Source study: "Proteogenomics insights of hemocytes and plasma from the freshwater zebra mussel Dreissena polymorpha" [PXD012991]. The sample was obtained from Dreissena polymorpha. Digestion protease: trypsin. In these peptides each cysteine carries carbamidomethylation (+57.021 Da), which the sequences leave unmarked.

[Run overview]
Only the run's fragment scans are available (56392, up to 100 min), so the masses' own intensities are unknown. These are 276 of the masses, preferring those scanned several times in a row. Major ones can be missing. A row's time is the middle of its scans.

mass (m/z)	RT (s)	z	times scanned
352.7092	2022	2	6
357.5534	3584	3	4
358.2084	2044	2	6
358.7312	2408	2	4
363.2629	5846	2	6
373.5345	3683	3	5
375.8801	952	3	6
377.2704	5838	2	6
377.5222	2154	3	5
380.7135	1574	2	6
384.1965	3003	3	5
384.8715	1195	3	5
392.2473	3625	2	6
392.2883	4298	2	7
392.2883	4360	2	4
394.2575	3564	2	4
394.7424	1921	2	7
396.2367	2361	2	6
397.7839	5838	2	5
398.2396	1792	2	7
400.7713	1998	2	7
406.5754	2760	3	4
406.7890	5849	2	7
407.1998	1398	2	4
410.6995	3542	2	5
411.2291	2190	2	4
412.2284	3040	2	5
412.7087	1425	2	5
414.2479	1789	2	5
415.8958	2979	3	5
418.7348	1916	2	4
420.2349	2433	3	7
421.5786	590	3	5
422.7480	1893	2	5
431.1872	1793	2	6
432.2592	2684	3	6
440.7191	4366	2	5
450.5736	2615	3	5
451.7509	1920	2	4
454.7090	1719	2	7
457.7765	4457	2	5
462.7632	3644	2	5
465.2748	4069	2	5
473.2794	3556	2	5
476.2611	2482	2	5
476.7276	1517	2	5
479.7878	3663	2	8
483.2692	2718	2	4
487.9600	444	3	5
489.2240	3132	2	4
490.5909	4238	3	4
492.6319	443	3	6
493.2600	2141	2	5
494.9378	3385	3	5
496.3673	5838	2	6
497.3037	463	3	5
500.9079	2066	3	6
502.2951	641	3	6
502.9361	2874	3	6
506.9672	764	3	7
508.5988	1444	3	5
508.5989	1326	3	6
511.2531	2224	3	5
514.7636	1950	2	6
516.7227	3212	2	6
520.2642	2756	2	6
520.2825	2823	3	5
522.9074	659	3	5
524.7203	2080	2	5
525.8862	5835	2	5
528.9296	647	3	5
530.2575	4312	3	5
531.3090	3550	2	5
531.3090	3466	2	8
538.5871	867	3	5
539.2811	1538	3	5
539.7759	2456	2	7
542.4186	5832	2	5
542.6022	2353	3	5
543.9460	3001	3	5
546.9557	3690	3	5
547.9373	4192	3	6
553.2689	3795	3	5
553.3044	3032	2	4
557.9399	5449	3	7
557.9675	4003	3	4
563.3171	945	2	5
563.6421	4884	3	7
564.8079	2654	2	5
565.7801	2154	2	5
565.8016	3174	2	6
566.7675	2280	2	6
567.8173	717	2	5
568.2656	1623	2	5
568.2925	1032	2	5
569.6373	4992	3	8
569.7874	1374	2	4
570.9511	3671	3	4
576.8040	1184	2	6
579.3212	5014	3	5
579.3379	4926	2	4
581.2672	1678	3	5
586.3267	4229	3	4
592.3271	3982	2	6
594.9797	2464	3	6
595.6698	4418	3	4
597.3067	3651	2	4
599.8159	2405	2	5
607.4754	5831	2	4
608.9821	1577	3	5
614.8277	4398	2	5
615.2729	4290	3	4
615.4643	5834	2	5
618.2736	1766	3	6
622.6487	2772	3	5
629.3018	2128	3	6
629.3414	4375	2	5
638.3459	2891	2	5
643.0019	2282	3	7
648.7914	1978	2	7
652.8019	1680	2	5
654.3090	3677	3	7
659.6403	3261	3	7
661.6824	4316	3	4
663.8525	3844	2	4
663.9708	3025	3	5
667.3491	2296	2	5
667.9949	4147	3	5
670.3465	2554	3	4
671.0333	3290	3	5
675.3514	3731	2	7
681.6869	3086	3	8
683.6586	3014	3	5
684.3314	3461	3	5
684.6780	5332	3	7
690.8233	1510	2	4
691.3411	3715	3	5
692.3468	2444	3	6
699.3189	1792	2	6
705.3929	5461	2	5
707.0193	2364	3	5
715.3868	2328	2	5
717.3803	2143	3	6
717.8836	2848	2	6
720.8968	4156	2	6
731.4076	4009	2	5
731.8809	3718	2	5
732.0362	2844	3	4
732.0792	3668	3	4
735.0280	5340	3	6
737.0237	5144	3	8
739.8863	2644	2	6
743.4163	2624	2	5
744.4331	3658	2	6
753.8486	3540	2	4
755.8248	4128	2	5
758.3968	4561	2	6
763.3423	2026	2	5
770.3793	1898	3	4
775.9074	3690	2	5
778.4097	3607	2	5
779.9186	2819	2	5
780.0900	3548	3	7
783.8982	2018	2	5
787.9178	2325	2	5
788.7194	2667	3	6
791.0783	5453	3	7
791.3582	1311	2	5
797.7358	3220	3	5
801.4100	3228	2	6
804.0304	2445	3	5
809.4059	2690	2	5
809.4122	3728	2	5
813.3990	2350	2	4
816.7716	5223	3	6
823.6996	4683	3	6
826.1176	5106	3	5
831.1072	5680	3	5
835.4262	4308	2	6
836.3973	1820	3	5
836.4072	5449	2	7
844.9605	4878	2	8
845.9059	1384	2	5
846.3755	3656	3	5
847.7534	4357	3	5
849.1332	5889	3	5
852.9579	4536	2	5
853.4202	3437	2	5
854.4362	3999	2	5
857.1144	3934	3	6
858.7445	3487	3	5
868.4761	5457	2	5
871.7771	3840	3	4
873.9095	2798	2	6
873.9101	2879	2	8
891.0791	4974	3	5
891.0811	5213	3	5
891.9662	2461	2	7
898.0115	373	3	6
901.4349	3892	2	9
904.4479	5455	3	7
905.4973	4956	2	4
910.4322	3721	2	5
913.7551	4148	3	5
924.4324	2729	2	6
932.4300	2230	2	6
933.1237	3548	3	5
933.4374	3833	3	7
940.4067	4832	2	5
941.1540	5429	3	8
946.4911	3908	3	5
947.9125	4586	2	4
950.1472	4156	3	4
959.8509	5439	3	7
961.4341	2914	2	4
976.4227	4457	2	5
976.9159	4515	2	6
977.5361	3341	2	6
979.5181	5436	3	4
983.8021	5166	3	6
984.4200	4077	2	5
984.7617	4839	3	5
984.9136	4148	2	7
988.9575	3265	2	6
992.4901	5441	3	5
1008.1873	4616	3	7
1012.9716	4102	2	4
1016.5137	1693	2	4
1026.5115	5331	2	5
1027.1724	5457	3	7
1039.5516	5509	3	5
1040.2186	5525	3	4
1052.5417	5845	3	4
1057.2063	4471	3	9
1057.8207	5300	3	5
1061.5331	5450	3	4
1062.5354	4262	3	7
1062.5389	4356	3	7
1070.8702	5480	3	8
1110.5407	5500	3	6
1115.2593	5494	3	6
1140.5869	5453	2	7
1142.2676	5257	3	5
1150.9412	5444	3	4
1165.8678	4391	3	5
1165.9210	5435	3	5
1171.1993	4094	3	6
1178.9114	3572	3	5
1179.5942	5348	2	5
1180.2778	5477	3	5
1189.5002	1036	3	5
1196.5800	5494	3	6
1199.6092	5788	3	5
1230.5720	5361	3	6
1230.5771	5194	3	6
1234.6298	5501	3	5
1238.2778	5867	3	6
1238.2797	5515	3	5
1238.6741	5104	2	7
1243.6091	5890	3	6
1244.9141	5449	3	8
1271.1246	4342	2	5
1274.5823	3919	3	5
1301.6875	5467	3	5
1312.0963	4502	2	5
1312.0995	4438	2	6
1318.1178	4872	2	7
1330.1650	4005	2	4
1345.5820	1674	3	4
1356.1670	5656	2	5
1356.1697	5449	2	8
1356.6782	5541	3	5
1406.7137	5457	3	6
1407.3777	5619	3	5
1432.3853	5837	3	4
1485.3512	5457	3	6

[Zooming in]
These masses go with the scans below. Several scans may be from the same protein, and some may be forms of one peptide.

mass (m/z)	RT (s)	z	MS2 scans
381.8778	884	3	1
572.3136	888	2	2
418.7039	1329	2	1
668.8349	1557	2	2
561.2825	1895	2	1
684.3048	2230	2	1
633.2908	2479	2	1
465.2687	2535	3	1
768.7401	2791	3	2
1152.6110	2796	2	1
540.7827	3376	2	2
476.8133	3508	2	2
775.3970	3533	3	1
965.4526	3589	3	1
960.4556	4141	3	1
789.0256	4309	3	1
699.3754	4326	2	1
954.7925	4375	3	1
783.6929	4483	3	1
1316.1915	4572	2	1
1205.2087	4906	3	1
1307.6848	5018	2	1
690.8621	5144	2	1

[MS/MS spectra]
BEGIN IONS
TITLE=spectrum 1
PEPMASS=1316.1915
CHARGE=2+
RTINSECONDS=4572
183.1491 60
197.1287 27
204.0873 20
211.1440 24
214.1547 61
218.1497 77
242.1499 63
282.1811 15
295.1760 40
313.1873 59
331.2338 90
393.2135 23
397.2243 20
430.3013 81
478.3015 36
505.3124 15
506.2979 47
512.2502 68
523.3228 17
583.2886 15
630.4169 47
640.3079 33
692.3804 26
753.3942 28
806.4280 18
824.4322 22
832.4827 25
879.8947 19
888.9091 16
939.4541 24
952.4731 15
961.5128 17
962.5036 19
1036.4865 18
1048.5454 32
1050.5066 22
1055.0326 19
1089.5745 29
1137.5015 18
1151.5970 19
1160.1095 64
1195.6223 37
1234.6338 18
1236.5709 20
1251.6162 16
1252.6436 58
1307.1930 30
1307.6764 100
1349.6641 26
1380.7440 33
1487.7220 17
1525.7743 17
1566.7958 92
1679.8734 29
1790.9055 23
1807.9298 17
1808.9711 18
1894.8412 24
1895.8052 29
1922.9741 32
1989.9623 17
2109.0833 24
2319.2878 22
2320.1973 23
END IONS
Best match: QIAPIWDQLGEKYQESDSIVIAK
Certainty: 0.99
Source protein: Protein disulfide-isomerase (DPMN_032325, A0A9D4M3R1)
Labelled peaks: {"183.1491": "internal PI-CO", "211.1440": "internal PI", "214.1547": "a2", "218.1497": "y2", "242.1499": "b2", "282.1811": "internal IAP", "295.1760": "b3-H2O", "313.1873": "b3", "331.2338": "y3", "393.2135": "b4-NH3", "397.2243": "internal PIW", "430.3013": "y4", "505.3124": "b5-H2O", "506.2979": "b5-NH3", "512.2502": "internal PIWD", "523.3228": "b5", "630.4169": "y6", "640.3079": "internal PIWDQ", "692.3804": "b6-NH3", "753.3942": "internal PIWDQL", "806.4280": "b7-H2O", "824.4322": "b7", "832.4827": "y8", "952.4731": "b8", "961.5128": "y9", "1036.4865": "b18-NH3²⁺", "1048.5454": "b9-NH3", "1055.0326": "y18²⁺", "1089.5745": "y10", "1151.5970": "y20-NH3²⁺", "1160.1095": "y20²⁺", "1195.6223": "y21²⁺", "1234.6338": "b11-NH3", "1251.6162": "b11", "1252.6436": "y11", "1307.1930": "prec-H2O²⁺", "1307.6764": "prec-NH3²⁺", "1380.7440": "y12", "1525.7743": "b13-NH3", "1566.7958": "y14", "1679.8734": "y15", "1790.9055": "y16-NH3", "1807.9298": "y16", "1922.9741": "y17", "2109.0833": "y18"}

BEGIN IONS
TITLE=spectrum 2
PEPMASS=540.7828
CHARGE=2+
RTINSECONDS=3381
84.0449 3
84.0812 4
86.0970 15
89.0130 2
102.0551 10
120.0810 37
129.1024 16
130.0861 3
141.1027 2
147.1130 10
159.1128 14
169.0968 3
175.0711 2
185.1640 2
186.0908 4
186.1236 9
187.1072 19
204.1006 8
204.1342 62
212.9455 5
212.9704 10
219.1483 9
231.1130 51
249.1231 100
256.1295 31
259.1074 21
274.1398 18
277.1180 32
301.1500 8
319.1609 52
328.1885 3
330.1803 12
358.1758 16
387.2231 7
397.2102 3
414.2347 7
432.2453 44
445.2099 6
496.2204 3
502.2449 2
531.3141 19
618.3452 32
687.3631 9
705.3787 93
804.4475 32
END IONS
Best match: EFVSSVLDGK
Certainty: 0.99
Source protein: Protein disulfide-isomerase (DPMN_032325, A0A9D4M3R1)
Labelled peaks: {"84.0449": "immonium E-H2O", "84.0812": "immonium K-NH3", "86.0970": "immonium L/I", "102.0551": "a1", "120.0810": "immonium F", "129.1024": "y1-H2O", "130.0861": "y1-NH3", "147.1130": "y1", "175.0711": "internal SS", "186.1236": "y2-H2O", "187.1072": "y2-NH3", "204.1342": "y2", "249.1231": "a2", "256.1295": "internal VSS-H2O", "259.1074": "b2-H2O", "274.1398": "internal VSS", "277.1180": "b2", "301.1500": "y3-H2O", "319.1609": "y3", "328.1885": "internal VLD", "358.1758": "b3-H2O", "387.2231": "internal SSVL", "414.2347": "y4-H2O", "432.2453": "y4", "445.2099": "b4-H2O", "531.3141": "y5", "618.3452": "y6", "687.3631": "y7-H2O", "705.3787": "y7", "804.4475": "y8"}

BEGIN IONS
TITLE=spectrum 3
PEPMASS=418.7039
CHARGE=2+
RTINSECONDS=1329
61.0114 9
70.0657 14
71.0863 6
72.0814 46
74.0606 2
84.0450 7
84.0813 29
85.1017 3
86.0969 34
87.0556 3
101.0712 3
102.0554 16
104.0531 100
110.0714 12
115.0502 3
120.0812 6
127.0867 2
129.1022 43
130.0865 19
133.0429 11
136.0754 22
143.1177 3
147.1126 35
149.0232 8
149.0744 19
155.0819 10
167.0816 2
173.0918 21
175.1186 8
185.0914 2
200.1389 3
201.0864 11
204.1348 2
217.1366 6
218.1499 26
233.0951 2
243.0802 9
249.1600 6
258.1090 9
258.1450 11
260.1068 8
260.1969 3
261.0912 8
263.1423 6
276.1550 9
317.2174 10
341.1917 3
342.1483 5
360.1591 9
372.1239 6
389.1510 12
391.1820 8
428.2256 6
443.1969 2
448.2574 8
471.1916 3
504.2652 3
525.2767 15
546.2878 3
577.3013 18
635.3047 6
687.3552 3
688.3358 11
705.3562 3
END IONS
Best match: MQEMVAK
Certainty: 0.99
Source protein: Septin (DPMN_013762, A0A9D4N610)
Labelled peaks: {"72.0814": "immonium V", "84.0450": "immonium E-H2O", "84.0813": "immonium K-NH3", "101.0712": "immonium Q", "102.0554": "immonium E", "104.0531": "immonium M", "129.1022": "y1-H2O", "130.0865": "y1-NH3", "147.1126": "y1", "200.1389": "y2-H2O", "218.1499": "y2", "233.0951": "internal EM-CO", "243.0802": "b2-NH3", "258.1090": "internal QE", "260.1068": "b2", "261.0912": "internal EM", "317.2174": "y3", "342.1483": "internal EMV-H2O", "360.1591": "internal EMV", "372.1239": "b3-NH3", "389.1510": "b3", "448.2574": "y4", "577.3013": "y5", "687.3552": "y6-H2O", "688.3358": "y6-NH3", "705.3562": "y6"}

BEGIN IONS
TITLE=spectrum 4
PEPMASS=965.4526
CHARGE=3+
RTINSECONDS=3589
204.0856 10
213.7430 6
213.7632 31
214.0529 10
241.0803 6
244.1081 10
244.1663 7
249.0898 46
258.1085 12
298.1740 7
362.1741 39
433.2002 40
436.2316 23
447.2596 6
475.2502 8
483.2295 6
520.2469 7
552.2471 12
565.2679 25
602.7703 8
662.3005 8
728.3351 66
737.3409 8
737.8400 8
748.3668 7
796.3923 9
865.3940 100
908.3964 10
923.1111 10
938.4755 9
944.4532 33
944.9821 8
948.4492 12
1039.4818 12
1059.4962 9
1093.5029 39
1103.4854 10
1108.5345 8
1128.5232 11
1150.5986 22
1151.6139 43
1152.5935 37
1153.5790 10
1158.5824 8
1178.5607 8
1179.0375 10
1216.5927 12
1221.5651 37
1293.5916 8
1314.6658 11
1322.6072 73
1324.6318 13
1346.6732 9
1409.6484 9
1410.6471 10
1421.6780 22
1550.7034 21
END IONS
Best match: TM[Oxidation]LITHM[Oxidation]QDLQEVTQEVHYENFR
Certainty: 0.99
Source protein: Septin (DPMN_013762, A0A9D4N610)
Labelled peaks: {"249.0898": "b2", "258.1085": "internal QE", "298.1740": "b3-CH4SO", "362.1741": "b3", "433.2002": "y6²⁺", "436.2316": "y3", "552.2471": "b9²⁺", "565.2679": "y4", "602.7703": "y9-NH3²⁺", "728.3351": "y5", "737.3409": "b12²⁺", "737.8400": "b12²⁺ iso1", "865.3940": "y6", "1039.4818": "b9-CH4SO", "1093.5029": "y8", "1103.4854": "b9", "1221.5651": "y9", "1322.6072": "y10", "1421.6780": "y11", "1550.7034": "y12"}

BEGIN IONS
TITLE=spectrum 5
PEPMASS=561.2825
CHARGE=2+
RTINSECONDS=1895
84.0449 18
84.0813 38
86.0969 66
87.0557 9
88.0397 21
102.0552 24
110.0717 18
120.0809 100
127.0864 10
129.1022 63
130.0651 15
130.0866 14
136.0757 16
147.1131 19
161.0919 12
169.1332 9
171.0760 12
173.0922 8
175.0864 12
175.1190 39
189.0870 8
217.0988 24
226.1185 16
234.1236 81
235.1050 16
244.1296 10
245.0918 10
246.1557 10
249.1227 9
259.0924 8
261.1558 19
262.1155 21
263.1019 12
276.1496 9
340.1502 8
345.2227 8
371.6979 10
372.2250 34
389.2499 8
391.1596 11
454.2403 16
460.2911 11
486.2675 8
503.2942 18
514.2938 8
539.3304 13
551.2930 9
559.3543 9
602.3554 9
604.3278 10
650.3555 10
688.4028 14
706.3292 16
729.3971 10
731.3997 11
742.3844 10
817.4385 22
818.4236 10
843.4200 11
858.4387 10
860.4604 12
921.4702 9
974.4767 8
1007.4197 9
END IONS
Best match: no reliable match

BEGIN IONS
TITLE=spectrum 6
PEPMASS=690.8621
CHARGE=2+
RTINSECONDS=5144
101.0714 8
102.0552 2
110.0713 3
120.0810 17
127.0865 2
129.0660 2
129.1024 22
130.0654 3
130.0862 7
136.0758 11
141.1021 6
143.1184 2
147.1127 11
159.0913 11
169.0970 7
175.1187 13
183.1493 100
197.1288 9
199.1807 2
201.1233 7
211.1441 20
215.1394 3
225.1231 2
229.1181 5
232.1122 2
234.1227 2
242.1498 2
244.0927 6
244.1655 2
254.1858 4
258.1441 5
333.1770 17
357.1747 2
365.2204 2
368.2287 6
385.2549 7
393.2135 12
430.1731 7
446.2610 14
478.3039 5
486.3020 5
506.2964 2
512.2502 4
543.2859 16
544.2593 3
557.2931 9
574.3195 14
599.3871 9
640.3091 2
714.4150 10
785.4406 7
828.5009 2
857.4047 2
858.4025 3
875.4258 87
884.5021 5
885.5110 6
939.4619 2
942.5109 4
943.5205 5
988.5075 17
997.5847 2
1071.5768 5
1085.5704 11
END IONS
Best match: [Gln->pyro-Glu]-QIAPIWDQLGEK
Certainty: 0.99
Source protein: Protein disulfide-isomerase (DPMN_032325, A0A9D4M3R1)
Labelled peaks: {"101.0714": "immonium Q", "102.0552": "immonium E", "129.1024": "y1-H2O", "130.0862": "y1-NH3", "141.1021": "internal AP-CO", "147.1127": "y1", "159.0913": "immonium W", "169.0970": "internal AP", "183.1493": "internal PI-CO", "197.1288": "a2", "211.1441": "internal PI", "225.1231": "b2", "242.1498": "internal QL", "244.0927": "internal DQ", "258.1441": "y2-H2O", "333.1770": "y3", "357.1747": "internal DQL", "365.2204": "a4", "393.2135": "b4", "430.1731": "internal WDQ", "446.2610": "y4", "478.3039": "a5", "506.2964": "b5", "512.2502": "internal PIWD", "543.2859": "y9²⁺", "557.2931": "y5-NH3", "574.3195": "y5", "640.3091": "internal PIWDQ", "858.4025": "y7-NH3", "875.4258": "y7", "988.5075": "y8", "1085.5704": "y9"}

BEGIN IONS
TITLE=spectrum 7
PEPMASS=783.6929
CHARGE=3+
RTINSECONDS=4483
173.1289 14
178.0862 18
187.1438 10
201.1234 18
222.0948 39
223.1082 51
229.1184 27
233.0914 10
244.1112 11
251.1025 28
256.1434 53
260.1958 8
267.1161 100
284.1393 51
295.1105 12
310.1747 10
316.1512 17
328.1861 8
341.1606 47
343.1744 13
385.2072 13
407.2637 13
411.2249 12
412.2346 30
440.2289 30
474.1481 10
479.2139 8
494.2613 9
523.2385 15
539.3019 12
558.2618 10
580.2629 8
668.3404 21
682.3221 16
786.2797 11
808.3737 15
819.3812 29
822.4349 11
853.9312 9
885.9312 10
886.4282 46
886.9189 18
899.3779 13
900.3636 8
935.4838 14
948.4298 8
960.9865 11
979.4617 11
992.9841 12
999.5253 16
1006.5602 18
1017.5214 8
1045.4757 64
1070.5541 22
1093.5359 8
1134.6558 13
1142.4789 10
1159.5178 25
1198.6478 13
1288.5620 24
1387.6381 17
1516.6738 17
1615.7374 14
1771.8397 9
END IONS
Best match: MYPWGVVEVENPEHCDFIK
Certainty: 0.99
Source protein: Septin (DPMN_013762, A0A9D4N610)
Labelled peaks: {"260.1958": "y2", "267.1161": "a2", "295.1105": "b2", "328.1861": "internal VVE", "341.1606": "internal PWG", "343.1744": "internal WGV", "385.2072": "internal GVVE", "407.2637": "y3", "440.2289": "internal PWGV", "523.2385": "y8²⁺", "580.2629": "y9²⁺", "668.3404": "internal PWGVVE", "682.3221": "y5", "808.3737": "y13²⁺", "819.3812": "y6", "948.4298": "y7", "979.4617": "y16²⁺", "1045.4757": "y8", "1159.5178": "y9", "1288.5620": "y10", "1387.6381": "y11", "1516.6738": "y12", "1615.7374": "y13", "1771.8397": "y15"}
Probably co-isolated: YSLDVNDDEVKALSQLM[Oxidation]TYK, charge 3, m/z 783.38; its peaks: b2 251.1025, y2 310.1747, y3 411.2249, b4 479.2139, y4 558.2618, y7 886.4282, y9 1070.5541, y10 1198.6478

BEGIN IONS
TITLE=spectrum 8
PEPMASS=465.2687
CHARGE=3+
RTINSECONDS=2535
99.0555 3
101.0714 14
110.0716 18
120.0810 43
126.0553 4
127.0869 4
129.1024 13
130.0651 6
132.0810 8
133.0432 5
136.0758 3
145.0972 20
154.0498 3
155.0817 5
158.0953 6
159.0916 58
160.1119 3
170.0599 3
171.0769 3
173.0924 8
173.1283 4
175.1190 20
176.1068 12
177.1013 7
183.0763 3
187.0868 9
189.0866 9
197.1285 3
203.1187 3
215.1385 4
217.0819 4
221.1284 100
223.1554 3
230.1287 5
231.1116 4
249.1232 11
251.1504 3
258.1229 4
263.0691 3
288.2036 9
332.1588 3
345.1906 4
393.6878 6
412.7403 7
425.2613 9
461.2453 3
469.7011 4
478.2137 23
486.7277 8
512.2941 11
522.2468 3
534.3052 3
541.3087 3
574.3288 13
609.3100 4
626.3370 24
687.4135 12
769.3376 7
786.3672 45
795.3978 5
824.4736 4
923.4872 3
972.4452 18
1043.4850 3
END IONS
Best match: QALASVHIINTAR
Certainty: 0.99
Source protein: RING-type E3 ubiquitin transferase (DPMN_168917, A0A9D4F6G9)
Labelled peaks: {"101.0714": "a1", "110.0716": "immonium H", "175.1190": "y1", "183.0763": "b2-NH3", "345.1906": "b7-H2O²⁺", "412.7403": "y7²⁺", "461.2453": "y4", "541.3087": "y10²⁺", "574.3288": "y5", "687.4135": "y6", "824.4736": "y7"}
Probably co-isolated: TFTAWCNSHLR, charge 3, m/z 464.89; its peaks: b2 249.1232, y2 288.2036, y3 425.2613, y4 512.2941, y5 626.3370, y6 786.3672, y7 972.4452, y8 1043.4850

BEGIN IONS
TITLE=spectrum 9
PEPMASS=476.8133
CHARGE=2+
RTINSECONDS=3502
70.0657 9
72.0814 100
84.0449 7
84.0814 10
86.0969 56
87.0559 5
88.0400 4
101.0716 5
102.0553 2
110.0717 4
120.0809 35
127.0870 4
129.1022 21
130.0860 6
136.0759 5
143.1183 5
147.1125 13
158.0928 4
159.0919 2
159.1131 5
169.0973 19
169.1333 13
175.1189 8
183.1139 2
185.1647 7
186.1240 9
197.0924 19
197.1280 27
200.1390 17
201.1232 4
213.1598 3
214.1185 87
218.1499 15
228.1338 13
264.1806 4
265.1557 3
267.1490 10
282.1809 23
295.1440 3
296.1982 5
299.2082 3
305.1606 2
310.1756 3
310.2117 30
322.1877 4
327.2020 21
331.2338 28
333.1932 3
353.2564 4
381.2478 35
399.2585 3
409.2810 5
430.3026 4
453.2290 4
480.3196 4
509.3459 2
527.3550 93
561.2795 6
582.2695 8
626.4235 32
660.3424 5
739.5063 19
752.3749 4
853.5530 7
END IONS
Best match: VNIVPVLAK
Certainty: 0.99
Source protein: Septin (DPMN_013762, A0A9D4N610)
Labelled peaks: {"70.0657": "immonium P", "72.0814": "immonium V", "84.0814": "immonium K-NH3", "86.0969": "immonium L/I", "87.0559": "immonium N", "129.1022": "y1-H2O", "130.0860": "y1-NH3", "147.1125": "y1", "169.1333": "internal VP-CO", "185.1647": "internal IV-CO", "186.1240": "a2", "197.0924": "b2-NH3", "197.1280": "internal VP", "200.1390": "y2-H2O", "201.1232": "y2-NH3", "213.1598": "internal IV", "214.1185": "b2", "218.1499": "y2", "228.1338": "internal NI", "264.1806": "y5²⁺", "296.1982": "internal VPV", "299.2082": "a3", "310.1756": "b3-NH3", "310.2117": "internal IVP", "327.2020": "b3", "331.2338": "y3", "381.2478": "internal PVLA", "409.2810": "internal IVPV", "430.3026": "y4", "527.3550": "y5", "626.4235": "y6", "739.5063": "y7", "853.5530": "y8"}

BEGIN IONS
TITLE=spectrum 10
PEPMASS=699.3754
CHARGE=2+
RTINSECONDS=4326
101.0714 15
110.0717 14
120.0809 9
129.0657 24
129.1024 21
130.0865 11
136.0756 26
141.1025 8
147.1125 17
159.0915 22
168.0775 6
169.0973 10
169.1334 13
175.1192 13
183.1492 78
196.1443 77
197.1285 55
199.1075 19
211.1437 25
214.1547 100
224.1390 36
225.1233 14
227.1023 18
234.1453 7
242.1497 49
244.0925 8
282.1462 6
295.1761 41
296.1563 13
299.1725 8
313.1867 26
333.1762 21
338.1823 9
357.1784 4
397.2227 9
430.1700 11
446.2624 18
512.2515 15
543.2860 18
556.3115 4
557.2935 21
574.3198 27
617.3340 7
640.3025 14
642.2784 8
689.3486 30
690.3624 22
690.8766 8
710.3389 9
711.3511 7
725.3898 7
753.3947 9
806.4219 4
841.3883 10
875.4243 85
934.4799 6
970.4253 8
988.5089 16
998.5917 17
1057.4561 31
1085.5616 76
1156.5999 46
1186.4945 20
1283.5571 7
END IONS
Against scan 6, the neutral mass is about 17.03 Da heavier. The peaks in common include scan 6's y1, y3, y4, y5, y7, y8, y9 and y9²⁺. Shifted by that mass: scan 6's b2 to 242.1497.
Best match: QIAPIWDQLGEK
Certainty: 0.99
Source protein: Protein disulfide-isomerase (DPMN_032325, A0A9D4M3R1)
Labelled peaks: {"101.0714": "a1", "129.1024": "y1-H2O", "130.0865": "y1-NH3", "141.1025": "internal AP-CO", "147.1125": "y1", "159.0915": "immonium W", "169.0973": "internal AP", "183.1492": "internal PI-CO", "211.1437": "internal PI", "214.1547": "a2", "224.1390": "b2-H2O", "225.1233": "b2-NH3", "242.1497": "b2", "244.0925": "internal DQ", "295.1761": "b3-H2O", "299.1725": "internal QLG", "313.1867": "b3", "333.1762": "y3", "357.1784": "internal DQL", "397.2227": "internal PIW", "430.1700": "internal WDQ", "446.2624": "y4", "512.2515": "internal PIWD", "543.2860": "y9²⁺", "556.3115": "y5-H2O", "557.2935": "y5-NH3", "574.3198": "y5", "689.3486": "y6", "690.3624": "prec-H2O²⁺", "753.3947": "internal PIWDQL", "806.4219": "b7-H2O", "875.4243": "y7", "934.4799": "b8-H2O", "988.5089": "y8", "1085.5616": "y9", "1156.5999": "y10"}

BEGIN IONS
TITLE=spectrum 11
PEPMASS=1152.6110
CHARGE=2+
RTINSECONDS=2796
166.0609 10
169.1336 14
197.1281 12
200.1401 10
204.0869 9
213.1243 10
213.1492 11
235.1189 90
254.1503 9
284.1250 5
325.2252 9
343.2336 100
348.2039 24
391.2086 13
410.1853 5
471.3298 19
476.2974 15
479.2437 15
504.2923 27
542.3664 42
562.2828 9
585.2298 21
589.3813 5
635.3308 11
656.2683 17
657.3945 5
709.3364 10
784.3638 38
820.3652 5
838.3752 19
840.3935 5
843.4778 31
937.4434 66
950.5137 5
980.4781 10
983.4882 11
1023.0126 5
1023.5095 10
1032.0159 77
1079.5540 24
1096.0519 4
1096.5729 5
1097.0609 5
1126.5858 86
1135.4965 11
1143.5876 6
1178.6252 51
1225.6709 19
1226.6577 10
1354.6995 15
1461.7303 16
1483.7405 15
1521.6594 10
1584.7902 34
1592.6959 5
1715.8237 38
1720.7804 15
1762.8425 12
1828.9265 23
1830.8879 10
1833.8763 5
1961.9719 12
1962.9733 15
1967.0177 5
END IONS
Best match: IKPHLMTEEVPADWDAKPVK
Certainty: 0.99
Source protein: Protein disulfide-isomerase (DPMN_032325, A0A9D4M3R1)
Labelled peaks: {"169.1336": "internal VP-CO", "197.1281": "internal VP", "200.1401": "internal AK", "235.1189": "internal PH", "284.1250": "internal PAD", "325.2252": "y3-H2O", "343.2336": "y3", "348.2039": "internal PHL", "471.3298": "y4", "476.2974": "b4", "479.2437": "internal PHLM", "542.3664": "y5", "585.2298": "internal PADWD", "589.3813": "b5", "656.2683": "internal PADWDA", "657.3945": "y6", "709.3364": "internal PHLMTE", "843.4778": "y7", "950.5137": "b8", "983.4882": "y17²⁺", "1023.0126": "y18-H2O²⁺", "1023.5095": "y18-NH3²⁺", "1032.0159": "y18²⁺", "1079.5540": "b9", "1096.0519": "y19²⁺", "1126.5858": "y10", "1143.5876": "prec-H2O²⁺", "1178.6252": "b10", "1225.6709": "y11", "1354.6995": "y12", "1461.7303": "b13", "1483.7405": "y13", "1584.7902": "y14", "1715.8237": "y15", "1762.8425": "b15", "1828.9265": "y16", "1833.8763": "b16", "1961.9719": "b17", "1962.9733": "b17 iso1"}

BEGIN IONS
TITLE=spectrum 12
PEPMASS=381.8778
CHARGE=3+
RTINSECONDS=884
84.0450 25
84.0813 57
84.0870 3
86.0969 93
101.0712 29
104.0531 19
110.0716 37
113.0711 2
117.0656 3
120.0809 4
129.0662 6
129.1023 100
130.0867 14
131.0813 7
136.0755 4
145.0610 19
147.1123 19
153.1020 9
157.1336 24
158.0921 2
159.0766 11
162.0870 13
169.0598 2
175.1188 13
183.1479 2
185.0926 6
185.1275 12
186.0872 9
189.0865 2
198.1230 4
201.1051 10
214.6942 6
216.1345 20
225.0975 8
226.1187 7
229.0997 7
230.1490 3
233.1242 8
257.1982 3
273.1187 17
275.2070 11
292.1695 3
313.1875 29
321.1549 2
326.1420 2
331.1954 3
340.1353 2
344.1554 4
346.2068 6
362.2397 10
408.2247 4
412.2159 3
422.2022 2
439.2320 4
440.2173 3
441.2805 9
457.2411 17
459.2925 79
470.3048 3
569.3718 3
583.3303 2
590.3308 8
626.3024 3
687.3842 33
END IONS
Best match: LASGQPMPSKK
Certainty: 0.99
Source protein: Septin (DPMN_013762, A0A9D4N610)
Labelled peaks: {"84.0450": "immonium Q-NH3", "84.0813": "immonium K-NH3", "86.0969": "immonium L/I", "101.0712": "immonium Q", "104.0531": "immonium M", "117.0656": "internal SG-CO", "129.1023": "y1-H2O", "130.0867": "y1-NH3", "131.0813": "internal AS-CO", "145.0610": "internal SG", "147.1123": "y1", "157.1336": "a2", "158.0921": "internal GQ-CO", "159.0766": "internal AS", "185.0926": "internal PS", "185.1275": "b2", "186.0872": "internal GQ", "198.1230": "internal QP-CO", "201.1051": "internal PM-CO", "216.1345": "internal SK", "226.1187": "internal QP", "229.0997": "internal PM", "230.1490": "y4²⁺", "257.1982": "y2-H2O", "273.1187": "internal SGQ", "275.2070": "y2", "313.1875": "internal PSK", "344.1554": "internal ASGQ", "362.2397": "y3", "408.2247": "y7²⁺", "439.2320": "b5-H2O", "440.2173": "b5-NH3", "441.2805": "y4-H2O", "457.2411": "b5", "459.2925": "y4", "590.3308": "y5", "687.3842": "y6"}

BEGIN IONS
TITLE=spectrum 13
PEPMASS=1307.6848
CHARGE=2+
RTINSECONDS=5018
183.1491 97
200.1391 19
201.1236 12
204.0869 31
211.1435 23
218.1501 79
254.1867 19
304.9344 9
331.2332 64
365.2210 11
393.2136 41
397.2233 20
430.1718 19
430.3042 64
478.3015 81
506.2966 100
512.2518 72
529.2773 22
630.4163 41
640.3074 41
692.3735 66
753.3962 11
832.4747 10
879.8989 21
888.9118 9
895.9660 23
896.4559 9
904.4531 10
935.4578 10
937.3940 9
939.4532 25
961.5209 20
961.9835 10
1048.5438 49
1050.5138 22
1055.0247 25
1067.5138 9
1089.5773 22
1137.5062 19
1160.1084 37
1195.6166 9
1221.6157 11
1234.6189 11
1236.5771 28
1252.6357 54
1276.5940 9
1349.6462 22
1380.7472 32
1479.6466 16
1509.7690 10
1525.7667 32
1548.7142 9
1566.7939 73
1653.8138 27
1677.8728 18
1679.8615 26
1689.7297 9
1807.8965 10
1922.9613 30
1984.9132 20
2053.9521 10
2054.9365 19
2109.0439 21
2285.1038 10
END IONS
Compared with scan 1, this peptide measures about 17.01 Da lighter. The peaks in common include that scan's y12, y14, y15, y17, y18, y18²⁺, y20²⁺ and y21²⁺. Moved by the same mass: scan 1's b5 to 506.2966, b8 to 935.4578, b11 to 1234.6189.
Best match: [Gln->pyro-Glu]-QIAPIWDQLGEKYQESDSIVIAK
Certainty: 0.90
Source protein: Protein disulfide-isomerase (DPMN_032325, A0A9D4M3R1)
Labelled peaks: {"183.1491": "internal PI-CO", "200.1391": "y2-H2O", "201.1236": "y2-NH3", "211.1435": "internal PI", "218.1501": "y2", "331.2332": "y3", "393.2136": "b4", "397.2233": "internal PIW", "430.1718": "internal WDQ", "430.3042": "y4", "478.3015": "a5", "506.2966": "b5", "512.2518": "internal PIWD", "630.4163": "y6", "640.3074": "internal PIWDQ", "692.3735": "b6", "753.3962": "internal PIWDQL", "832.4747": "y8", "895.9660": "y16-NH3²⁺", "935.4578": "b8", "961.5209": "y9", "961.9835": "y17²⁺", "1048.5438": "b9", "1055.0247": "y18²⁺", "1089.5773": "y10", "1160.1084": "y20²⁺", "1195.6166": "y21²⁺", "1234.6189": "b11", "1252.6357": "y11", "1380.7472": "y12", "1509.7690": "y13", "1525.7667": "b13", "1566.7939": "y14", "1653.8138": "b14", "1679.8615": "y15", "1922.9613": "y17", "1984.9132": "b17", "2053.9521": "b18-H2O", "2054.9365": "b18-NH3", "2109.0439": "y18"}

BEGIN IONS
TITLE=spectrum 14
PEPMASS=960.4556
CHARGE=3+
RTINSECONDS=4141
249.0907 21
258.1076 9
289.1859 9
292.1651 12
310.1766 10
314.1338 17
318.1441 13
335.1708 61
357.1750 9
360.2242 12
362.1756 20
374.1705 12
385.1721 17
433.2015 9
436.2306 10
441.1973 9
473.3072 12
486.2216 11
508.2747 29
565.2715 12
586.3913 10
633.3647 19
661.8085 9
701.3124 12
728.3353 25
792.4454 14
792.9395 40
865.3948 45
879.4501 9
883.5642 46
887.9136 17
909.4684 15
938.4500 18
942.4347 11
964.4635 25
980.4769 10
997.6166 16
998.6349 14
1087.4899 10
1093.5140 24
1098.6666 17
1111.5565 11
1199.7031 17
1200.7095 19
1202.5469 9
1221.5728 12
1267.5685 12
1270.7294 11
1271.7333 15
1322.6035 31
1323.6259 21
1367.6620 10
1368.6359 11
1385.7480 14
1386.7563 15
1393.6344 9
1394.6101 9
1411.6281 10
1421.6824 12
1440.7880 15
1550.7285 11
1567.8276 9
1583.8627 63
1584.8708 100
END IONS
Best match: TM[Oxidation]LITHMQDLQEVTQEVHYENFR as its M+1 isotope
Certainty: 0.99
Source protein: Septin (DPMN_013762, A0A9D4N610)
Labelled peaks: {"249.0907": "b2", "357.1750": "internal QDL", "362.1756": "b3", "433.2015": "y6²⁺", "436.2306": "y3", "486.2216": "internal DLQE", "565.2715": "y4", "661.8085": "y10²⁺", "728.3353": "y5", "865.3948": "y6", "887.9136": "y14-NH3²⁺", "964.4635": "y7", "1087.4899": "b9", "1093.5140": "y8", "1202.5469": "y19²⁺", "1221.5728": "y9", "1322.6035": "y10", "1421.6824": "y11", "1550.7285": "y12"}

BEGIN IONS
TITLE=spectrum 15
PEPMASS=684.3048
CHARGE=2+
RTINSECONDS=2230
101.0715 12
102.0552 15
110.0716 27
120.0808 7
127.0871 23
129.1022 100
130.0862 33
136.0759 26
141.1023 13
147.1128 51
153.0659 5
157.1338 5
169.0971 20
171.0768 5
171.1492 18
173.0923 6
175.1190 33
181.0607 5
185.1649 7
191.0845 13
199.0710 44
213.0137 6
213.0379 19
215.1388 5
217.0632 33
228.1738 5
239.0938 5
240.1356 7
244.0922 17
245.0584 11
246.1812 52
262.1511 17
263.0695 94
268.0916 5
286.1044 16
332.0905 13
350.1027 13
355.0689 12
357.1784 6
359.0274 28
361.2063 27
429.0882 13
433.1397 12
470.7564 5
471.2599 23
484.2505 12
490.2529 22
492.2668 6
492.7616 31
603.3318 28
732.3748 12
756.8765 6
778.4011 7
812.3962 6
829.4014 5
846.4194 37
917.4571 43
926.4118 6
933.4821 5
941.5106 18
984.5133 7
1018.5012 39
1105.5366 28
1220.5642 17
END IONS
Best match: M[Oxidation]DSTANELEDVK
Certainty: 0.99
Source protein: Protein disulfide-isomerase (DPMN_032325, A0A9D4M3R1)
Labelled peaks: {"102.0552": "immonium E", "129.1022": "y1-H2O", "130.0862": "y1-NH3", "147.1128": "y1", "173.0923": "internal TA", "199.0710": "b2-CH4SO", "244.0922": "internal NE", "245.0584": "b2-H2O", "246.1812": "y2", "263.0695": "b2", "286.1044": "b3-CH4SO", "332.0905": "b3-H2O", "350.1027": "b3", "357.1784": "internal NEL", "361.2063": "y3", "433.1397": "b4-H2O", "490.2529": "y4", "603.3318": "y5", "732.3748": "y6", "829.4014": "y7-NH3", "846.4194": "y7", "917.4571": "y8", "1018.5012": "y9", "1105.5366": "y10", "1220.5642": "y11"}

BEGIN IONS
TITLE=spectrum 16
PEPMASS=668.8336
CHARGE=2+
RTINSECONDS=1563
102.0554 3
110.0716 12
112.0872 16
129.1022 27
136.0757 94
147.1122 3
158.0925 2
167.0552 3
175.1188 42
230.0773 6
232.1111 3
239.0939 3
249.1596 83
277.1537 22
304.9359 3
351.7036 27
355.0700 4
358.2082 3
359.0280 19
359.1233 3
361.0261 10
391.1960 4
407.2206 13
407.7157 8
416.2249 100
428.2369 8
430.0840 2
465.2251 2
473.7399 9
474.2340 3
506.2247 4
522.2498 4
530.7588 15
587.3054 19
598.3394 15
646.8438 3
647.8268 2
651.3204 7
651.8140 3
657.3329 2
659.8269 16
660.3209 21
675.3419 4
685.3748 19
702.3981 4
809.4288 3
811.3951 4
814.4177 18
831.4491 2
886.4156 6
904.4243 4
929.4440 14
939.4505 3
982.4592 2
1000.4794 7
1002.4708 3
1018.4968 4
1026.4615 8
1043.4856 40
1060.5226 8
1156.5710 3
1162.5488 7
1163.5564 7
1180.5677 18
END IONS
Best match: YLNDESGLNRR
Certainty: 0.99
Source protein: Septin (DPMN_013762, A0A9D4N610)
Labelled peaks: {"102.0554": "immonium E", "112.0872": "immonium R-NH3", "136.0757": "immonium Y", "158.0925": "y1-NH3", "175.1188": "y1", "230.0773": "internal ND", "249.1596": "a2", "277.1537": "b2", "351.7036": "y6²⁺", "391.1960": "b3", "407.2206": "y7-H2O²⁺", "407.7157": "y7-NH3²⁺", "416.2249": "y7²⁺", "428.2369": "y3-NH3", "465.2251": "y8-NH3²⁺", "473.7399": "y8²⁺", "506.2247": "b4", "522.2498": "y9-NH3²⁺", "530.7588": "y9²⁺", "587.3054": "y10²⁺", "598.3394": "y5-NH3", "659.8269": "prec-H2O²⁺", "660.3209": "prec-NH3²⁺", "685.3748": "y6-NH3", "702.3981": "y6", "814.4177": "y7-NH3", "831.4491": "y7", "929.4440": "y8-NH3", "1043.4856": "y9-NH3", "1060.5226": "y9", "1156.5710": "y10-NH3", "1162.5488": "b10", "1163.5564": "b10 iso1"}

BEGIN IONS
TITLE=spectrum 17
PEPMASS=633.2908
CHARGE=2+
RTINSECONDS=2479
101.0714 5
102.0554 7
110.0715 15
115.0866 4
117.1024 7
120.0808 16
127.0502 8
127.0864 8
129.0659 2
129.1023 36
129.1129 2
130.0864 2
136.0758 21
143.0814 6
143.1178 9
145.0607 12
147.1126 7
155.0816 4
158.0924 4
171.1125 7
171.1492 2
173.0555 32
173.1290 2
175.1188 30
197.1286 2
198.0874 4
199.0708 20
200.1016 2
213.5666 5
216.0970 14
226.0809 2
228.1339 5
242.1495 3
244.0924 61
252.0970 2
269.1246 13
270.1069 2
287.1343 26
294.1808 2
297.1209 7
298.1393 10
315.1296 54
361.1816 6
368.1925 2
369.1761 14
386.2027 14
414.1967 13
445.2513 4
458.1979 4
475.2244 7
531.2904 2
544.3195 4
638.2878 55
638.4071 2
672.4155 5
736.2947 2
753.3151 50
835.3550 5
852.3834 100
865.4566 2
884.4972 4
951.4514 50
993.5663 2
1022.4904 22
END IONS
Best match: N[Deamidated]GAAVVDYNGER
Certainty: 0.99
Source protein: Protein disulfide-isomerase (DPMN_032325, A0A9D4M3R1)
Labelled peaks: {"101.0714": "internal GA-CO", "102.0554": "immonium E", "115.0866": "internal AA-CO", "129.0659": "internal GA", "129.1129": "immonium R", "136.0758": "immonium Y", "143.0814": "internal AA", "143.1178": "internal AV-CO", "145.0607": "a2", "158.0924": "y1-NH3", "171.1125": "internal AV", "173.0555": "b2", "175.1188": "y1", "200.1016": "internal GAA", "216.0970": "a3", "226.0809": "b3-H2O", "242.1495": "internal AAV", "244.0924": "b3", "287.1343": "y2-NH3", "297.1209": "b4-H2O", "315.1296": "b4", "361.1816": "y3", "386.2027": "a5", "414.1967": "b5", "458.1979": "y4-NH3", "475.2244": "y4", "638.2878": "y5", "736.2947": "y6-NH3", "753.3151": "y6", "835.3550": "y7-NH3", "852.3834": "y7", "951.4514": "y8", "1022.4904": "y9"}

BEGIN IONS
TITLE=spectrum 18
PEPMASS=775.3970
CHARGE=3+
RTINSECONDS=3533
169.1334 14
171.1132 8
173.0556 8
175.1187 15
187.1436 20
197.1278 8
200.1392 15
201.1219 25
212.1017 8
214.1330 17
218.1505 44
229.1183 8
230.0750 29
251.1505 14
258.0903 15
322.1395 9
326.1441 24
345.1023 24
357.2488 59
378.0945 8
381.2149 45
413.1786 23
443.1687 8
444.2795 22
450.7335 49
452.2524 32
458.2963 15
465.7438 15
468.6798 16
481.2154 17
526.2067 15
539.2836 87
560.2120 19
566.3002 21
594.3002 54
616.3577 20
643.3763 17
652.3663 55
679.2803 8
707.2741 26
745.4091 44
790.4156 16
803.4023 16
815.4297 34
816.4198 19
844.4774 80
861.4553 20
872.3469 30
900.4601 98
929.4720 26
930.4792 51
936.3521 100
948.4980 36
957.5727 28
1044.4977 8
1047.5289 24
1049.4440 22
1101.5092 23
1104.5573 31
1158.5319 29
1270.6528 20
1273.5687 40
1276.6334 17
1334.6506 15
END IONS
Best match: AAGGSHIPVASVATGFPCGQTPLK as its M+1 isotope
Certainty: 0.99
Source protein: Deoxyribose-phosphate aldolase (DPMN_040983, A0A9D4HVP5)
Labelled peaks: {"326.1441": "b5-H2O", "357.2488": "y3", "443.1687": "internal PCGQ", "450.7335": "y8²⁺", "458.2963": "y4", "465.7438": "b11-H2O²⁺", "481.2154": "b6", "566.3002": "a7", "594.3002": "b7", "643.3763": "y6", "790.4156": "b9", "803.4023": "y7", "861.4553": "b10", "900.4601": "y8", "930.4792": "b11-H2O", "1047.5289": "y9", "1104.5573": "y10", "1276.6334": "y12"}

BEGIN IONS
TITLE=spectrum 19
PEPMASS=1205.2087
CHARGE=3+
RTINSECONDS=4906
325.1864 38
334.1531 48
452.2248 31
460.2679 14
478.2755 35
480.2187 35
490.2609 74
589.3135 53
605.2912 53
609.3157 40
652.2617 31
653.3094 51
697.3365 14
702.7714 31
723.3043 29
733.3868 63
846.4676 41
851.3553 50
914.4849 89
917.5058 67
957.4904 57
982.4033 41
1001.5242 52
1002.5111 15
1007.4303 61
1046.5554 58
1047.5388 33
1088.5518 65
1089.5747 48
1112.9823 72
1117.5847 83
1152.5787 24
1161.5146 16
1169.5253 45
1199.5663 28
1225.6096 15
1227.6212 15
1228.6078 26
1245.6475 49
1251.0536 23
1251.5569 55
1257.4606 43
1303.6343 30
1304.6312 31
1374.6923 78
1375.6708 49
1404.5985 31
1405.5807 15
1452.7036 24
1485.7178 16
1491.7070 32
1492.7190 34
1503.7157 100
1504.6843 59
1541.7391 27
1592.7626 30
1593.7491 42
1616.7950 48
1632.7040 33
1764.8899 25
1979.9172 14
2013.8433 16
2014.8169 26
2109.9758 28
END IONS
Best match: VADGHGDAQMCDFVESEFLEEQAEAIKDLSDR as its M+2 isotope
Certainty: 0.99
Source protein: Ferritin (DPMN_005114, A0A9D4RTK9)
Labelled peaks: {"452.2248": "a5", "480.2187": "b5", "490.2609": "y4", "605.2912": "y5", "652.2617": "b7", "702.7714": "b13²⁺", "723.3043": "b8", "733.3868": "y6", "846.4676": "y7", "851.3553": "b9", "917.5058": "y8", "982.4033": "b10", "1046.5554": "y9", "1117.5847": "y10", "1227.6212": "y11-H2O", "1228.6078": "y11-NH3", "1245.6475": "y11", "1257.4606": "b12", "1374.6923": "y12", "1485.7178": "y13-H2O", "1503.7157": "y13", "1616.7950": "y14", "1979.9172": "y17"}

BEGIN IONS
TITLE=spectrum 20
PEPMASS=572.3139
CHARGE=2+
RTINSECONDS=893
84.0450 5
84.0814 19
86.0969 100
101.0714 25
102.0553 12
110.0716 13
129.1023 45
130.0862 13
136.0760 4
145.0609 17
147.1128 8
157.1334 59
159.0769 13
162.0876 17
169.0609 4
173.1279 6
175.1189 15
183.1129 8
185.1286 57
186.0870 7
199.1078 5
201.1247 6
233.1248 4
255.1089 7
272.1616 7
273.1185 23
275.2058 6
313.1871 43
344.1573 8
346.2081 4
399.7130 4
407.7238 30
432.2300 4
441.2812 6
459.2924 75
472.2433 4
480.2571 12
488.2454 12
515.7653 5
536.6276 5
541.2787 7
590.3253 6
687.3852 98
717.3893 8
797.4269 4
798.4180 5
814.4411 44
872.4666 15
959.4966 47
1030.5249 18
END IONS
Same neutral mass as scan 12, at another charge and at about the same time. Shared peaks include scan 12's b2, y1, y2, y4, y5 and y6.
Best match: LASGQPMPSKK
Certainty: 0.99
Source protein: Septin (DPMN_013762, A0A9D4N610)
Labelled peaks: {"84.0450": "immonium Q-NH3", "84.0814": "immonium K-NH3", "86.0969": "immonium L/I", "101.0714": "immonium Q", "129.1023": "y1-H2O", "130.0862": "y1-NH3", "145.0609": "internal SG", "147.1128": "y1", "157.1334": "a2", "159.0769": "internal AS", "185.1286": "b2", "186.0870": "internal GQ", "255.1089": "internal SGQ-H2O", "272.1616": "b3", "273.1185": "internal SGQ", "275.2058": "y2", "313.1871": "internal PSK", "344.1573": "internal ASGQ", "399.7130": "y7-NH3²⁺", "441.2812": "y4-H2O", "459.2924": "y4", "480.2571": "y9²⁺", "515.7653": "y10²⁺", "541.2787": "internal PMPSK", "590.3253": "y5", "687.3852": "y6", "797.4269": "y7-H2O", "798.4180": "y7-NH3", "872.4666": "y8", "959.4966": "y9", "1030.5249": "y10"}

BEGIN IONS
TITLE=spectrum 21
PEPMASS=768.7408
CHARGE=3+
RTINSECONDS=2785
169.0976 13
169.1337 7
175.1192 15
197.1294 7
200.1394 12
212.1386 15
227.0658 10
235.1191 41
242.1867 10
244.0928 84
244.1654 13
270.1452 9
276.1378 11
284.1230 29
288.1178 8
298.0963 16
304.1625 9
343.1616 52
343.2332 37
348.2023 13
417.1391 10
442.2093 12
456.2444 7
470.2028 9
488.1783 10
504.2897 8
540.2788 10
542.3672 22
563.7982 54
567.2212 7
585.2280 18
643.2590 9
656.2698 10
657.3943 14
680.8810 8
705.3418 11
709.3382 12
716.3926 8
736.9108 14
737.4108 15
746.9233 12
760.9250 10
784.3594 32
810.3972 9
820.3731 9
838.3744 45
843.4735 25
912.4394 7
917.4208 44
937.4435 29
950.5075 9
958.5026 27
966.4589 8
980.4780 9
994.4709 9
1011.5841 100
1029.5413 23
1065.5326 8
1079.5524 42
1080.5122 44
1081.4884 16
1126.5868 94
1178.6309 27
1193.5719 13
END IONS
The same neutral mass as scan 11, in a different charge state and at about the same time. Shared peaks include that scan's b8, b9, b10, y3, y5, y6, y7 and y10.
Best match: IKPHLMTEEVPADWDAKPVK
Certainty: 0.99
Source protein: Protein disulfide-isomerase (DPMN_032325, A0A9D4M3R1)
Labelled peaks: {"242.1867": "b2", "284.1230": "internal PAD", "343.2332": "y3", "348.2023": "internal PHL", "417.1391": "internal DWD", "470.2028": "internal PADW", "488.1783": "internal ADWD", "540.2788": "b9²⁺", "542.3672": "y5", "563.7982": "y10²⁺", "585.2280": "internal PADWD", "656.2698": "internal PADWDA", "657.3943": "y6", "709.3382": "internal PHLMTE", "843.4735": "y7", "950.5075": "b8", "958.5026": "y8", "1029.5413": "y9", "1079.5524": "b9", "1126.5868": "y10", "1178.6309": "b10"}

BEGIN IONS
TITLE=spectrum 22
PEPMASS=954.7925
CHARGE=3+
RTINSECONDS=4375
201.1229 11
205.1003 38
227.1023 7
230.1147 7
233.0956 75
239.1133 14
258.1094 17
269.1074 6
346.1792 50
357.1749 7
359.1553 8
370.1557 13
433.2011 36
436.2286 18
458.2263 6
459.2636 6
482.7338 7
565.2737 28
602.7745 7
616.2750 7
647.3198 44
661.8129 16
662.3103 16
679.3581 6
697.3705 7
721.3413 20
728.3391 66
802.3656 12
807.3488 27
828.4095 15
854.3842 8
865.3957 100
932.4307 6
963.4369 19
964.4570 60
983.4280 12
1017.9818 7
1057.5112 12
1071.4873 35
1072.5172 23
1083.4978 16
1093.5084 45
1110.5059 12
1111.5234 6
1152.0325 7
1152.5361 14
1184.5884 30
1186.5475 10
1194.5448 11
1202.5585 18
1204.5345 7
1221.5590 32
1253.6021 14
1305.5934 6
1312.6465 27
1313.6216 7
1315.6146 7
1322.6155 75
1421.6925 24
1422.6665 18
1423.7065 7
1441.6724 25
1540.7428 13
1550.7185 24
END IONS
Compared with scan 4, the neutral mass is about 31.98 Da lighter. Shared peaks include that scan's y5, y6, y6²⁺, y8, y9, y10, y11 and y12. Shifted by that mass, divided by the ion's charge: that scan's b9 to 1071.4873, b12²⁺ to 721.3413.
Best match: TMLITHMQDLQEVTQEVHYENFR
Certainty: 0.99
Source protein: Septin (DPMN_013762, A0A9D4N610)
Labelled peaks: {"201.1229": "internal VT", "205.1003": "a2", "230.1147": "internal TQ", "233.0956": "b2", "239.1133": "internal TH", "258.1094": "internal QE", "269.1074": "internal HM", "346.1792": "b3", "357.1749": "internal QDL", "359.1553": "internal TQE", "370.1557": "internal THM", "433.2011": "y6²⁺", "436.2286": "y3", "458.2263": "internal QEVT", "459.2636": "b4", "482.7338": "y7²⁺", "565.2737": "y4", "602.7745": "y9-NH3²⁺", "661.8129": "y10²⁺", "662.3103": "y10²⁺ iso1", "679.3581": "b6-H2O", "697.3705": "b6", "721.3413": "b12²⁺", "728.3391": "y5", "828.4095": "b7", "865.3957": "y6", "964.4570": "y7", "1017.9818": "y16²⁺", "1071.4873": "b9", "1083.4978": "y17²⁺", "1093.5084": "y8", "1152.0325": "y18²⁺", "1152.5361": "y18²⁺ iso1", "1184.5884": "b10", "1202.5585": "y19²⁺", "1204.5345": "y9-NH3", "1221.5590": "y9", "1305.5934": "y10-NH3", "1312.6465": "b11", "1315.6146": "y21²⁺", "1322.6155": "y10", "1421.6925": "y11", "1441.6724": "b12", "1540.7428": "b13", "1550.7185": "y12"}

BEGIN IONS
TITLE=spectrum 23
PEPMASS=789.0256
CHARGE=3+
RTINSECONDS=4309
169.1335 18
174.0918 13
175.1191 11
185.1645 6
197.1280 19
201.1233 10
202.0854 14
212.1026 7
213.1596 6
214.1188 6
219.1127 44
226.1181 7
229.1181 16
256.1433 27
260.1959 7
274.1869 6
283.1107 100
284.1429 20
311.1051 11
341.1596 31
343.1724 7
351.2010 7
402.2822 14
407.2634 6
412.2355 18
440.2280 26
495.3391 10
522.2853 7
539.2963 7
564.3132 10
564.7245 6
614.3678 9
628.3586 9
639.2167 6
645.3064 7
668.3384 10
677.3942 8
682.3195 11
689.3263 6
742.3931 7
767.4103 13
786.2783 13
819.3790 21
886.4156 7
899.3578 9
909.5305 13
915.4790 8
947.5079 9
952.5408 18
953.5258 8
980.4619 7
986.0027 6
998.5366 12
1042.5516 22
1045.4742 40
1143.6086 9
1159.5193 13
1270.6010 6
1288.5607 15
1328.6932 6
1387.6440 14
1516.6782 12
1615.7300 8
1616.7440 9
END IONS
Compared with scan 7, the neutral mass is about 16.00 Da heavier. Recurring here: scan 7's y3, y5, y6, y8, y9, y10, y12 and y13. Moved by the same mass: scan 7's b2 to 311.1051.
Best match: M[Oxidation]YPWGVVEVENPEHCDFIK
Certainty: 0.99
Source protein: Septin (DPMN_013762, A0A9D4N610)
Labelled peaks: {"260.1959": "y2", "283.1107": "a2", "311.1051": "b2", "341.1596": "internal PWG", "343.1724": "internal WGV", "407.2634": "y3", "440.2280": "internal PWGV", "522.2853": "y4", "539.2963": "internal PWGVV", "639.2167": "internal PEHCD", "668.3384": "internal PWGVVE", "682.3195": "y5", "819.3790": "y6", "886.4156": "y15²⁺", "1045.4742": "y8", "1159.5193": "y9", "1288.5607": "y10", "1516.6782": "y12", "1615.7300": "y13", "1616.7440": "y13 iso1"}

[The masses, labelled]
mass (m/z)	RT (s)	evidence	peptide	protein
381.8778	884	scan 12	LASGQPMPSKK	Septin (A0A9D4N610)
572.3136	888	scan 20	LASGQPMPSKK	Septin (A0A9D4N610)
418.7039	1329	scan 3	MQEMVAK	Septin (A0A9D4N610)
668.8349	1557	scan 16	YLNDESGLNRR	Septin (A0A9D4N610)
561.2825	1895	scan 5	unassigned	-
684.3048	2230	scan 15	M[Oxidation]DSTANELEDVK	Protein disulfide-isomerase (A0A9D4M3R1)
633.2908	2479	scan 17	N[Deamidated]GAAVVDYNGER	Protein disulfide-isomerase (A0A9D4M3R1)
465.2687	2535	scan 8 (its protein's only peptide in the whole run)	QALASVHIINTAR	RING-type E3 ubiquitin transferase (A0A9D4F6G9) (rests on one peptide)
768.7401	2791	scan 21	IKPHLMTEEVPADWDAKPVK	Protein disulfide-isomerase (A0A9D4M3R1)
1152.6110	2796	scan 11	IKPHLMTEEVPADWDAKPVK	Protein disulfide-isomerase (A0A9D4M3R1)
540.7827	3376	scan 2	EFVSSVLDGK	Protein disulfide-isomerase (A0A9D4M3R1)
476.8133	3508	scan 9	VNIVPVLAK	Septin (A0A9D4N610)
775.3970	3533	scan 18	AAGGSHIPVASVATGFPCGQTPLK as its M+1 isotope	Deoxyribose-phosphate aldolase (A0A9D4HVP5)
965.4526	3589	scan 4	TM[Oxidation]LITHM[Oxidation]QDLQEVTQEVHYENFR	Septin (A0A9D4N610)
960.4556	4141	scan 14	TM[Oxidation]LITHMQDLQEVTQEVHYENFR as its M+1 isotope	Septin (A0A9D4N610)
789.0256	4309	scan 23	M[Oxidation]YPWGVVEVENPEHCDFIK	Septin (A0A9D4N610)
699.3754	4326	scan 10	QIAPIWDQLGEK	Protein disulfide-isomerase (A0A9D4M3R1)
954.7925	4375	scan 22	TMLITHMQDLQEVTQEVHYENFR	Septin (A0A9D4N610)
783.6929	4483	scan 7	MYPWGVVEVENPEHCDFIK	Septin (A0A9D4N610)
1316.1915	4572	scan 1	QIAPIWDQLGEKYQESDSIVIAK	Protein disulfide-isomerase (A0A9D4M3R1)
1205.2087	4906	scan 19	VADGHGDAQMCDFVESEFLEEQAEAIKDLSDR as its M+2 isotope	Ferritin (A0A9D4RTK9)
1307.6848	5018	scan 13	[Gln->pyro-Glu]-QIAPIWDQLGEKYQESDSIVIAK	Protein disulfide-isomerase (A0A9D4M3R1)
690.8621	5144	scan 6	[Gln->pyro-Glu]-QIAPIWDQLGEK	Protein disulfide-isomerase (A0A9D4M3R1)

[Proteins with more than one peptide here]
- Scans 1, 2, 6, 10, 11, 13, 15, 17 and 21: 6 peptides of Protein disulfide-isomerase (DPMN_032325, A0A9D4M3R1). These scans cover residues 337-366, 398-432 and 445-456 of its 505 residues.
- Scans 3, 4, 7, 9, 12, 14, 16, 20, 22 and 23: 6 peptides of Septin (DPMN_013762, A0A9D4N610). These scans cover residues 184-194, 230-238, 312-330, 333-355, 359-369 and 404-410 of its 432 residues.